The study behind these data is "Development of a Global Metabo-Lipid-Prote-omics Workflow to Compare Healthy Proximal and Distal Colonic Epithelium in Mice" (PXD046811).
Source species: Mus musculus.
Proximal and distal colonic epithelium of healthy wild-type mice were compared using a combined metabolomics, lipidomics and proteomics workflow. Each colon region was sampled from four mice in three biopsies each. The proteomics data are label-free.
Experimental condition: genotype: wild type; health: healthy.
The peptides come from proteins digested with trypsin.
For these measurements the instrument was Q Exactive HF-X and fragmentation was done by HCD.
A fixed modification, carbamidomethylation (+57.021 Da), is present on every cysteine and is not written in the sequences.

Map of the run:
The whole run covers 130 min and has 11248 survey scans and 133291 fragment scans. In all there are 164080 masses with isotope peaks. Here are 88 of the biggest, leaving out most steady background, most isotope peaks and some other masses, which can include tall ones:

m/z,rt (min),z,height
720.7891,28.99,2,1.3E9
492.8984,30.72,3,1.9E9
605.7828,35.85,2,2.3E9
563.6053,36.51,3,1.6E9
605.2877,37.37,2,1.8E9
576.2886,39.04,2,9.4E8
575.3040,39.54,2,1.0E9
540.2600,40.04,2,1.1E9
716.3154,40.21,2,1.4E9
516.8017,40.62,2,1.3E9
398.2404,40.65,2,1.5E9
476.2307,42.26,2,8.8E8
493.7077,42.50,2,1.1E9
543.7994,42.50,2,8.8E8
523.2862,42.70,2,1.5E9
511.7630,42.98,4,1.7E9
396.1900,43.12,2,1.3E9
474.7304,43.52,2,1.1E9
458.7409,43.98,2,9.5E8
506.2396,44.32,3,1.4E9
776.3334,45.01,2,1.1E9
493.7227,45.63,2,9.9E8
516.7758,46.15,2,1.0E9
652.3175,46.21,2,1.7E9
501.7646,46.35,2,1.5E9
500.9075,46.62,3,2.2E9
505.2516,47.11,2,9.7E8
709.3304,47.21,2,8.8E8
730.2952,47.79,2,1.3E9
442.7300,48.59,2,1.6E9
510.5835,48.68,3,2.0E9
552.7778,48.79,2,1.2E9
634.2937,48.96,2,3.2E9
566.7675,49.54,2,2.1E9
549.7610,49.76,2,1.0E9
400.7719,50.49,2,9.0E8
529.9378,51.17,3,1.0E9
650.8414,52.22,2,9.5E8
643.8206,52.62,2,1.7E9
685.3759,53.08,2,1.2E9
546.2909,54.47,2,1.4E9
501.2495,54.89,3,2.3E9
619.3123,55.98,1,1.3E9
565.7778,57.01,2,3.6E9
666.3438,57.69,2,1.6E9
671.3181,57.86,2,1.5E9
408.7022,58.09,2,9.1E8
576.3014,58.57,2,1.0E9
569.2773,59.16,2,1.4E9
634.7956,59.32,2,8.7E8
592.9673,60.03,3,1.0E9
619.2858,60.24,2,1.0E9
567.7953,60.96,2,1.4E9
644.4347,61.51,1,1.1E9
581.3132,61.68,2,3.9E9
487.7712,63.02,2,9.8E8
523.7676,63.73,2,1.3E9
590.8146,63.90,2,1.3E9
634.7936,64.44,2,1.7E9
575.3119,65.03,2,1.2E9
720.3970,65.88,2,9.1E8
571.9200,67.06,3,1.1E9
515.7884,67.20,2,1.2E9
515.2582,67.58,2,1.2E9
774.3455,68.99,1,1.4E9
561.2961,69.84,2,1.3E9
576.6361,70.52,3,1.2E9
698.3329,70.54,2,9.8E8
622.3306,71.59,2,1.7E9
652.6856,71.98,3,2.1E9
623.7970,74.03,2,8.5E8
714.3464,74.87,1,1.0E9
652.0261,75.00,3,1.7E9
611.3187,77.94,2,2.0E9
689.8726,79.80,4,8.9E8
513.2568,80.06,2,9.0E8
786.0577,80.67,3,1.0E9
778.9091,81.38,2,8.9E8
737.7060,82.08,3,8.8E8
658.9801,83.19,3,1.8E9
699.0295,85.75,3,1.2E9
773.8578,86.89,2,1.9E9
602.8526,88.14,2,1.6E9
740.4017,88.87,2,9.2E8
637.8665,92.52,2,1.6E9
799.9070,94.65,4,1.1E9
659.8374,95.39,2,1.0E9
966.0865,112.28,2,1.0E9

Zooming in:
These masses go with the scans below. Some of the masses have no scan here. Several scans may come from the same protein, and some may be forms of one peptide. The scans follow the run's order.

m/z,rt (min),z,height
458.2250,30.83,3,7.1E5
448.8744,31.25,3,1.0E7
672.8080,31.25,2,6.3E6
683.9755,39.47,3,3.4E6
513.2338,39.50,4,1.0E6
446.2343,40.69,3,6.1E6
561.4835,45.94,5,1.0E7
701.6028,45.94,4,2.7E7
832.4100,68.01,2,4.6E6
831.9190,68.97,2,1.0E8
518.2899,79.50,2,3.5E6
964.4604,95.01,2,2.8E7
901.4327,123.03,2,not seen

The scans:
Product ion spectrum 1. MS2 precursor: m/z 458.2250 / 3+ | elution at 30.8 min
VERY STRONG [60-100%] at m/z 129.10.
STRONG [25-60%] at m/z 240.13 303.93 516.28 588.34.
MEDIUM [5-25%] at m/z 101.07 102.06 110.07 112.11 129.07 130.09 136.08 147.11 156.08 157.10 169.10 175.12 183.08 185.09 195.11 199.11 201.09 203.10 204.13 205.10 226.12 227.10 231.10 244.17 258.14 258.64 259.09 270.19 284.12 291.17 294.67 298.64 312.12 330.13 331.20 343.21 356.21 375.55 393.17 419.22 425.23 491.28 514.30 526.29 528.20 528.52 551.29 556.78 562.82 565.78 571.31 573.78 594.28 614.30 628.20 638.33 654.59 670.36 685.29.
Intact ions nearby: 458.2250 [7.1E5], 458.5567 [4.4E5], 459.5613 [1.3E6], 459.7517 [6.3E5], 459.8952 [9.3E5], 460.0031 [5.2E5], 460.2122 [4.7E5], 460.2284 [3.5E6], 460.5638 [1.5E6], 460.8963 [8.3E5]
Top hit: PEGEDKEPSISGK (confidence 99%)
Protein: Protein-glutamine gamma-glutamyltransferase E (Tgm3, Q08189)
Peak assignments:
* 102.06 = imm. E
* 129.10 = y(1)-H2O
* 130.09 = y(1)-NH3
* 147.11 = y(1)
* 199.11 = a(2)
* 204.13 = y(2)
* 227.10 = b(2)
* 240.13 = int ISG-H2O
* 258.14 = int ISG
* 284.12 = b(3)
* 291.17 = y(3)
* 294.67 = y(6)++
* 393.17 = b(7)++
* 491.28 = y(5)
* 528.20 = b(5)
* 571.31 = y(6)-NH3
* 573.78 = y(11)++
* 588.34 = y(6)

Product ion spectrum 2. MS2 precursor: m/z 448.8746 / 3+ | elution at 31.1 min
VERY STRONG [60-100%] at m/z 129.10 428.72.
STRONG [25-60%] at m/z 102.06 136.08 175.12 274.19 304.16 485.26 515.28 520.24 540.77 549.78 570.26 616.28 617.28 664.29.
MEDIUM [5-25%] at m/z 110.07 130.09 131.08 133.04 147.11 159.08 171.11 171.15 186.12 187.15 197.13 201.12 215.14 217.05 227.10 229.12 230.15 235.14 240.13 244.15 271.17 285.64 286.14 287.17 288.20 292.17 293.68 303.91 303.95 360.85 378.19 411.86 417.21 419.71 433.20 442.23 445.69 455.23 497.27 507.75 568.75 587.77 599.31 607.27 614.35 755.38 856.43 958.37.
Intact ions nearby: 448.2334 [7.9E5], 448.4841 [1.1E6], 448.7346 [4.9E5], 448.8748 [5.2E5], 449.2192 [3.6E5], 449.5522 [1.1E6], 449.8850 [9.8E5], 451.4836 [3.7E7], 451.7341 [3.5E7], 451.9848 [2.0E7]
Top hit: YKYPEGSSEER (confidence 99%)
Protein: Protein-glutamine gamma-glutamyltransferase E (Tgm3, Q08189)
Peak assignments:
* 102.06 = imm. E
* 136.08 = imm. Y
* 175.12 = y(1)
* 292.17 = b(2)
* 304.16 = y(2)
* 433.20 = y(3)
* 445.69 = y(8)++
* 455.23 = b(3)
* 520.24 = y(4)
* 607.27 = y(5)
* 664.29 = y(6)

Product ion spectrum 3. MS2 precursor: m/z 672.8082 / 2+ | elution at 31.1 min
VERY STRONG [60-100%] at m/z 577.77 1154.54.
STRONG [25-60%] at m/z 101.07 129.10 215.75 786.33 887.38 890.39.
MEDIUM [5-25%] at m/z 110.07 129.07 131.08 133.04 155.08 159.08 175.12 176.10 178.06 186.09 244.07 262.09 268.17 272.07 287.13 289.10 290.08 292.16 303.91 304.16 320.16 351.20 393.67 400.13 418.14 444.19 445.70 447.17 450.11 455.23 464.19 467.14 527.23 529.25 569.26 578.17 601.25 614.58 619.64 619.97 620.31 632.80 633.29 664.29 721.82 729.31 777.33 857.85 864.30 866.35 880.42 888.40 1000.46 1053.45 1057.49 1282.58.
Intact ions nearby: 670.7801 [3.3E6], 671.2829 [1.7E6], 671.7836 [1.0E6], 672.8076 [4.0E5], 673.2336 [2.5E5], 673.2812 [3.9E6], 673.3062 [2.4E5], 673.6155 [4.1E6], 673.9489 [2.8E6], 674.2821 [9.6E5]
The same neutral mass as scan 2, in a different charge state and at about the same time. The peaks in common include scan 2's b(2), b(3), y(1), y(2), y(6) and y(8)++.
Top hit: YKYPEGSSEER (confidence 99%)
Protein: Protein-glutamine gamma-glutamyltransferase E (Tgm3, Q08189)
Peak assignments:
* 175.12 = y(1)
* 287.13 = y(2)-NH3
* 292.16 = b(2)
* 304.16 = y(2)
* 445.70 = y(8)++
* 455.23 = b(3)
* 527.23 = y(9)++
* 664.29 = y(6)
* 890.39 = y(8)
* 1053.45 = y(9)
Probably co-isolated: TGQCECQPGITGQHCER/3 at m/z 673.28, with b(2) 159.08, b(4) 447.17, y(3) 464.19, y(4) 601.25, y(5) 729.31, y(6) 786.33, b(7) 864.30, y(7) 887.38, y(8) 1000.46, y(9) 1057.49, y(10) 1154.54

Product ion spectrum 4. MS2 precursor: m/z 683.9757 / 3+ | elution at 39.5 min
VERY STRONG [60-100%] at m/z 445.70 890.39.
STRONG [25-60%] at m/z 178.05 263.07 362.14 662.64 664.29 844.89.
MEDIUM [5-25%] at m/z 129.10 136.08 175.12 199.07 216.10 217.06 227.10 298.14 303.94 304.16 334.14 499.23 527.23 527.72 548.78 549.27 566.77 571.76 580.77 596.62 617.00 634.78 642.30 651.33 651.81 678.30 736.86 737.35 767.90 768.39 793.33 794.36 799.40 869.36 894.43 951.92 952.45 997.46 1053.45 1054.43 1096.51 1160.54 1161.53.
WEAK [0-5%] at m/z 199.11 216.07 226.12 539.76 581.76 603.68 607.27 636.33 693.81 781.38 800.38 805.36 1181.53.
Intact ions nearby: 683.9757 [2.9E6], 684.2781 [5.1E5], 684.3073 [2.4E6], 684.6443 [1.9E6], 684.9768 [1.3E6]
Relative to scan 2, this peptide measures about 705.30 Da heavier. Shared peaks include that scan's y(1), y(2), y(5), y(6) and y(8)++. Shifted by that mass: that scan's b(2) to 997.46 (b(8) here).
Top hit: M[Oxidation]DVTDKYKYPEGSSEER (confidence 99%)
Protein: Protein-glutamine gamma-glutamyltransferase E (Tgm3, Q08189)
Peak assignments:
* 136.08 = imm. Y
* 175.12 = y(1)
* 199.07 = b(2)-CH4SO
* 199.11 = int PE-CO
* 227.10 = int PE
* 263.07 = b(2)
* 298.14 = b(3)-CH4SO
* 304.16 = y(2)
* 334.14 = a(3)
* 362.14 = b(3)
* 445.70 = y(8)++
* 499.23 = b(8)++
* 527.23 = y(9)++
* 580.77 = b(9)++
* 596.62 = y(15)+++
* 607.27 = y(5)
* 662.64 = precursor-CH4SO+++
* 664.29 = y(6)
* 678.30 = precursor-NH3+++
* 693.81 = b(11)++
* 736.86 = y(12)++
* 793.33 = y(7)
* 844.89 = y(14)++
* 890.39 = y(8)
* 894.43 = y(15)++
* 997.46 = b(8)
* 1053.45 = y(9)

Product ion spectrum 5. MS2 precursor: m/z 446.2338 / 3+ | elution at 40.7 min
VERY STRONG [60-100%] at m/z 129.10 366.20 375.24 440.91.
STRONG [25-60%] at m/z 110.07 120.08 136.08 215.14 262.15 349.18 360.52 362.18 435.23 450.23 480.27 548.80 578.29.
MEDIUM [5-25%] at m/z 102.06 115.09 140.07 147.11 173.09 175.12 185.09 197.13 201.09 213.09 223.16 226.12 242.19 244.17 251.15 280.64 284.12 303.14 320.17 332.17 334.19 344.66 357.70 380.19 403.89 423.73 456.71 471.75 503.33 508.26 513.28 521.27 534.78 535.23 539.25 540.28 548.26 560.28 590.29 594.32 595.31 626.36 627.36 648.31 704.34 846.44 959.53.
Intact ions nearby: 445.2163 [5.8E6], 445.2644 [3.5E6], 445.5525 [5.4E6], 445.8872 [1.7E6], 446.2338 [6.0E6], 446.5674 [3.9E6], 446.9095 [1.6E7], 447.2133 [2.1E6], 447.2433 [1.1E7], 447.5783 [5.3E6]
Top hit: LKPN[Deamidated]ASFGATSSR (confidence 95%)
Protein: Protein-glutamine gamma-glutamyltransferase E (Tgm3, Q08189)
Peak assignments:
* 120.08 = imm. F
* 175.12 = y(1)
* 242.19 = b(2)
* 262.15 = y(2)
* 280.64 = y(6)-H2O++
* 284.12 = int PN[Deamidated]A
* 349.18 = y(3)
* 435.23 = b(9)-H2O++
* 450.23 = y(4)
* 521.27 = y(5)
* 539.25 = y(11)-H2O++
* 548.26 = y(11)++
* 560.28 = y(6)-H2O
* 578.29 = y(6)
* 595.31 = b(6)-NH3

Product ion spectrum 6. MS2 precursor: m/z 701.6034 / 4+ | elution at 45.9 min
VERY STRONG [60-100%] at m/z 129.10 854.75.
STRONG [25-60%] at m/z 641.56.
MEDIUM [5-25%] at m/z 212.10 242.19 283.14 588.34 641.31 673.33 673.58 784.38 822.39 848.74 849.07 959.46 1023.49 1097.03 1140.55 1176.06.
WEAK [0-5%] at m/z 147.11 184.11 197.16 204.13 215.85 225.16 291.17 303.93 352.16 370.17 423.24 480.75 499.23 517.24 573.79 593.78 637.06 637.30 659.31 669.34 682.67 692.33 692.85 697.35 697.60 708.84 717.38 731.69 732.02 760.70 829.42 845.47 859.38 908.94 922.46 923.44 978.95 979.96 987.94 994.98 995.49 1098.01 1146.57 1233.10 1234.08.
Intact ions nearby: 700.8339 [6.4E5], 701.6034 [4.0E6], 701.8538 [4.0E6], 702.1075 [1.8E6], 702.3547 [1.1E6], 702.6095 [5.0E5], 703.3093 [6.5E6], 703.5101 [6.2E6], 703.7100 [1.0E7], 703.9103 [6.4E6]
Compared with scan 1, this peptide measures about 1430.73 Da heavier. Recurring here: that scan's y(1), y(2), y(3), y(6) and y(11)++.
Top hit: LKPNASFGATSSRNPEGEDKEPSISGK (confidence 99%)
Protein: Protein-glutamine gamma-glutamyltransferase E (Tgm3, Q08189)
Peak assignments:
* 129.10 = y(1)-H2O
* 147.11 = y(1)
* 184.11 = int PN-CO
* 204.13 = y(2)
* 212.10 = int PN
* 225.16 = b(2)-NH3
* 242.19 = b(2)
* 283.14 = int PNA
* 291.17 = y(3)
* 370.17 = int PNAS
* 423.24 = y(8)++
* 480.75 = y(9)++
* 517.24 = int PNASF
* 573.79 = y(11)++
* 588.34 = y(6)
* 641.31 = y(25)++++
* 641.56 = y(25)++++ iso1
* 673.33 = y(26)++++
* 673.58 = y(26)++++ iso1
* 682.67 = y(20)+++
* 697.35 = precursor-NH3++++
* 697.60 = precursor-NH3++++ iso1
* 717.38 = y(7)
* 731.69 = y(21)+++
* 732.02 = y(21)+++ iso1
* 760.70 = y(22)+++
* 784.38 = y(23)+++
* 822.39 = y(24)+++
* 829.42 = b(16)++
* 845.47 = y(8)
* 854.75 = y(25)+++
* 908.94 = y(17)++
* 922.46 = b(18)++
* 959.46 = y(18)++
* 979.96 = b(19)++
* 994.98 = y(19)++
* 995.49 = y(19)++ iso1
* 1023.49 = y(20)++
* 1097.03 = y(21)++
* 1140.55 = y(22)++
* 1146.57 = y(11)
* 1176.06 = y(23)++
* 1233.10 = y(24)++

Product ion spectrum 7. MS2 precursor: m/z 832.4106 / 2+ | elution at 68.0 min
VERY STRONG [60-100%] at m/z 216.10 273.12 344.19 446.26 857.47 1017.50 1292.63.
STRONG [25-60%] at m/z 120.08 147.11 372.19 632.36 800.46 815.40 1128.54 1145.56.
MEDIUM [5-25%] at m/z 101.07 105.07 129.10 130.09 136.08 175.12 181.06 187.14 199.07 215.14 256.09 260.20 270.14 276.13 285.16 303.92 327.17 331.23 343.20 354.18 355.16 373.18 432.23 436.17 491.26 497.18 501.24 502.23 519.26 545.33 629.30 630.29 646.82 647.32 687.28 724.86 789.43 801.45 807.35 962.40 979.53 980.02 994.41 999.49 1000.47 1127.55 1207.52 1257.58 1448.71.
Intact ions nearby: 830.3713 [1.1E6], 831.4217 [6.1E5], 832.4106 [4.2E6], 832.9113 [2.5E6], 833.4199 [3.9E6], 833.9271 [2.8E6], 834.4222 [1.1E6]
Top hit: SQGVFQCGPASVN[Deamidated]AIK (confidence 99%)
Protein: Protein-glutamine gamma-glutamyltransferase E (Tgm3, Q08189)
Peak assignments:
* 101.07 = imm. Q
* 120.08 = imm. F
* 129.10 = y(1)-H2O
* 130.09 = y(1)-NH3
* 147.11 = y(1)
* 199.07 = b(2)-NH3
* 216.10 = b(2)
* 256.09 = b(3)-NH3
* 260.20 = y(2)
* 273.12 = b(3)
* 276.13 = int FQ
* 285.16 = int QGV
* 331.23 = y(3)
* 344.19 = a(4)
* 354.18 = b(4)-H2O
* 355.16 = b(4)-NH3
* 372.19 = b(4)
* 432.23 = int QGVF
* 436.17 = int FQC
* 446.26 = y(4)
* 491.26 = a(5)
* 501.24 = b(5)-H2O
* 502.23 = b(5)-NH3
* 519.26 = b(5)
* 545.33 = y(5)
* 629.30 = b(6)-H2O
* 630.29 = b(6)-NH3
* 632.36 = y(6)
* 646.82 = y(12)++
* 647.32 = b(6)
* 724.86 = y(14)++
* 800.46 = y(8)
* 807.35 = b(7)
* 857.47 = y(9)
* 999.49 = y(10)-H2O
* 1000.47 = y(10)-NH3
* 1017.50 = y(10)
* 1127.55 = y(11)-H2O
* 1128.54 = y(11)-NH3
* 1145.56 = y(11)
* 1292.63 = y(12)
* 1448.71 = y(14)

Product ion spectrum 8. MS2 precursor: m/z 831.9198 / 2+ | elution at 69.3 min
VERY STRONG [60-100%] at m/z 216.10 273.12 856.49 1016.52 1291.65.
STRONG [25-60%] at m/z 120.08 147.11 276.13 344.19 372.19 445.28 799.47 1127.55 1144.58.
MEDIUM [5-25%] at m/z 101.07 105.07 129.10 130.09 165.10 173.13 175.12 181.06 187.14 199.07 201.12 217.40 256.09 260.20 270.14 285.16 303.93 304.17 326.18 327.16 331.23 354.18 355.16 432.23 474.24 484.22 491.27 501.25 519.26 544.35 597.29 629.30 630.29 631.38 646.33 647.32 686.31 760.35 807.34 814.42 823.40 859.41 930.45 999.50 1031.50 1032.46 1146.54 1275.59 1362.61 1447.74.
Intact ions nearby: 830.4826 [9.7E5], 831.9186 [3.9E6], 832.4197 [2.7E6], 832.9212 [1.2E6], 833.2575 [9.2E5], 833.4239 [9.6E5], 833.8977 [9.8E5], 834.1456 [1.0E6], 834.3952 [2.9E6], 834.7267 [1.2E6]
Compared with scan 7, this peptide measures about 0.98 Da lighter. Shared peaks include that scan's b(3), b(4), b(5), b(6), b(7), y(1), y(2) and y(3). Moved by the same mass: scan 7's y(4) to 445.28, y(5) to 544.35, y(6) to 631.38, y(8) to 799.47, y(9) to 856.49.
Top hit: SQGVFQCGPASVNAIK (confidence 99%)
Protein: Protein-glutamine gamma-glutamyltransferase E (Tgm3, Q08189)
Peak assignments:
* 101.07 = imm. Q
* 120.08 = imm. F
* 129.10 = y(1)-H2O
* 130.09 = y(1)-NH3
* 147.11 = y(1)
* 199.07 = b(2)-NH3
* 216.10 = b(2)
* 256.09 = b(3)-NH3
* 260.20 = y(2)
* 273.12 = b(3)
* 276.13 = int FQ
* 285.16 = int QGV
* 304.17 = int GVF
* 331.23 = y(3)
* 344.19 = a(4)
* 354.18 = b(4)-H2O
* 355.16 = b(4)-NH3
* 372.19 = b(4)
* 432.23 = int QGVF
* 445.28 = y(4)
* 491.27 = a(5)
* 501.25 = b(5)-H2O
* 519.26 = b(5)
* 544.35 = y(5)
* 629.30 = b(6)-H2O
* 630.29 = b(6)-NH3
* 631.38 = y(6)
* 646.33 = y(12)++
* 647.32 = b(6)
* 799.47 = y(8)
* 807.34 = b(7)
* 823.40 = precursor-NH3++
* 856.49 = y(9)
* 999.50 = y(10)-NH3
* 1016.52 = y(10)
* 1032.46 = b(10)
* 1127.55 = y(11)-NH3
* 1144.58 = y(11)
* 1291.65 = y(12)
* 1447.74 = y(14)

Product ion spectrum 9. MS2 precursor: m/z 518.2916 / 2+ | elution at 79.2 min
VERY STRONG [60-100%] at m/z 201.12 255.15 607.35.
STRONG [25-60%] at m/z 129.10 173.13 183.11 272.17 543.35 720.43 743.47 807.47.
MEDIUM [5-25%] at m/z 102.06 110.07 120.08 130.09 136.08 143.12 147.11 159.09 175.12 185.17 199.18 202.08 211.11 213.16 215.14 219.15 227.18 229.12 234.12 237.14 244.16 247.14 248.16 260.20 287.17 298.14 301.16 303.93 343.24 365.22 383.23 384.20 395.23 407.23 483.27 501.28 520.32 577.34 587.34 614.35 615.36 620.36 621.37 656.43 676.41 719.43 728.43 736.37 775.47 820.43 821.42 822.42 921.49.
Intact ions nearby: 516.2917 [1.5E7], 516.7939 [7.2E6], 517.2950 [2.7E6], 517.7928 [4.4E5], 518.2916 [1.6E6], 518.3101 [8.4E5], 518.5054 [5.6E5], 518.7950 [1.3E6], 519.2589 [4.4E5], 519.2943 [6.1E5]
Top hit: EVSLSLM[Oxidation]LK (confidence 99%)
Protein: Protein-glutamine gamma-glutamyltransferase E (Tgm3, Q08189)
Peak assignments:
* 102.06 = a(1)
* 129.10 = y(1)-H2O
* 130.09 = y(1)-NH3
* 147.11 = y(1)
* 201.12 = a(2)
* 211.11 = b(2)-H2O
* 229.12 = b(2)
* 260.20 = y(2)
* 298.14 = b(3)-H2O
* 343.24 = y(3)-CH4SO
* 395.23 = y(7)-H2O++
* 407.23 = y(3)
* 520.32 = y(4)
* 543.35 = y(5)-CH4SO
* 607.35 = y(5)
* 656.43 = y(6)-CH4SO
* 720.43 = y(6)
* 743.47 = y(7)-CH4SO
* 807.47 = y(7)

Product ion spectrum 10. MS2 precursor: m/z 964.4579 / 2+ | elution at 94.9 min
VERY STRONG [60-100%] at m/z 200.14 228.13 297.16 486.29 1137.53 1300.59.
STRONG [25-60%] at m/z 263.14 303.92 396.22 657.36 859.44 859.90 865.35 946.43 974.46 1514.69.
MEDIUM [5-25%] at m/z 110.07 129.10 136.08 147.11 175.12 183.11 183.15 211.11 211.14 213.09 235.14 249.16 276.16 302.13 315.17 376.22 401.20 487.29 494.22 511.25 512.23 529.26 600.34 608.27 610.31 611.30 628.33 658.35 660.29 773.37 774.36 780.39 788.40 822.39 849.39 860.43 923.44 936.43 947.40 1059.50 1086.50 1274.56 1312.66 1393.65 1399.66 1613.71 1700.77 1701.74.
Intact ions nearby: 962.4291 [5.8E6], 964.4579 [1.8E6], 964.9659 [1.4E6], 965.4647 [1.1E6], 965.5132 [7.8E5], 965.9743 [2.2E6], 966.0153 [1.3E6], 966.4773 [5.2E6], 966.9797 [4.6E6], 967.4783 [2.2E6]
Top hit: NLSVDVYYDAMGNPLEK (confidence 99%)
Protein: Protein-glutamine gamma-glutamyltransferase E (Tgm3, Q08189)
Peak assignments:
* 129.10 = y(1)-H2O
* 136.08 = imm. Y
* 147.11 = y(1)
* 183.15 = int PL-CO
* 200.14 = a(2)
* 211.11 = b(2)-NH3
* 211.14 = int PL
* 228.13 = b(2)
* 235.14 = int VY-CO
* 263.14 = int VY
* 276.16 = y(2)
* 297.16 = b(3)-H2O
* 302.13 = int SVD
* 315.17 = b(3)
* 396.22 = b(4)-H2O
* 401.20 = int SVDV
* 486.29 = y(4)
* 511.25 = b(5)-H2O
* 512.23 = b(5)-NH3
* 529.26 = b(5)
* 600.34 = y(5)
* 611.30 = b(6)-NH3
* 628.33 = b(6)
* 657.36 = y(6)
* 788.40 = y(7)
* 859.44 = y(8)
* 974.46 = y(9)
* 1137.53 = y(10)
* 1300.59 = y(11)
* 1399.66 = y(12)
* 1514.69 = y(13)
* 1700.77 = y(15)

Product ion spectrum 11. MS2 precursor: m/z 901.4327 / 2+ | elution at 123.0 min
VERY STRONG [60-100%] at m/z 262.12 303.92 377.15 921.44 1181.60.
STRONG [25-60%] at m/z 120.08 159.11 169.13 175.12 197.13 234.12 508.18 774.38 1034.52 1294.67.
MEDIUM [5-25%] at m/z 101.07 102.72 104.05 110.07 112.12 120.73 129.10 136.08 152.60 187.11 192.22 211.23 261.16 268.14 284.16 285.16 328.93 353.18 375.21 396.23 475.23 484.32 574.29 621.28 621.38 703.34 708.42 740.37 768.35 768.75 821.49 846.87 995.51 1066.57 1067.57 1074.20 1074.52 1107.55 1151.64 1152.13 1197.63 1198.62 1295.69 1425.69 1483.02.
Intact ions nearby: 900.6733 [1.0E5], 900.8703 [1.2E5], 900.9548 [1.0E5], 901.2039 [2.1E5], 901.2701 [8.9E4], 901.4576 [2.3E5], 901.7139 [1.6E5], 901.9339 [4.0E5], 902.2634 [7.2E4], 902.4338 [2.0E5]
Top hit: NFDMIFIFAEVNADR (confidence 99%)
Protein: Protein-glutamine gamma-glutamyltransferase E (Tgm3, Q08189)
Peak assignments:
* 104.05 = imm. M
* 120.08 = imm. F
* 175.12 = y(1)
* 234.12 = a(2)
* 261.16 = int IF
* 262.12 = b(2)
* 377.15 = b(3)
* 475.23 = y(4)
* 508.18 = b(4)
* 574.29 = y(5)
* 621.28 = b(5)
* 703.34 = y(6)
* 768.35 = b(6)
* 774.38 = y(7)
* 921.44 = y(8)
* 1034.52 = y(9)
* 1181.60 = y(10)
* 1294.67 = y(11)

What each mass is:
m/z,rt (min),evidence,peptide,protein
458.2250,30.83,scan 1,PEGEDKEPSISGK,Tgm3
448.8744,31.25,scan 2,YKYPEGSSEER,Tgm3
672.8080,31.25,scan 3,YKYPEGSSEER,Tgm3
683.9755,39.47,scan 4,M[Oxidation]DVTDKYKYPEGSSEER,Tgm3
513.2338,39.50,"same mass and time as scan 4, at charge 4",M[Oxidation]DVTDKYKYPEGSSEER,Tgm3
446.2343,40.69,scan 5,LKPN[Deamidated]ASFGATSSR,Tgm3
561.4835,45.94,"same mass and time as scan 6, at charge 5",LKPNASFGATSSRNPEGEDKEPSISGK,Tgm3
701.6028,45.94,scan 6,LKPNASFGATSSRNPEGEDKEPSISGK,Tgm3
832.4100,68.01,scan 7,SQGVFQCGPASVN[Deamidated]AIK,Tgm3
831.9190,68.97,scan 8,SQGVFQCGPASVNAIK,Tgm3
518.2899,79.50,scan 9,EVSLSLM[Oxidation]LK,Tgm3
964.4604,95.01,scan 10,NLSVDVYYDAMGNPLEK,Tgm3
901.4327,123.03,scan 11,NFDMIFIFAEVNADR,Tgm3

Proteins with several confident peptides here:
- Scans 1, 2, 3, 4, 5, 6, 7, 8, 9, 10 and 11: 9 peptides of Protein-glutamine gamma-glutamyltransferase E (Tgm3, Q08189). These scans cover residues 306-322, 361-376, 383-397, 434-450, 460-486 and 498-506 of its 693 residues.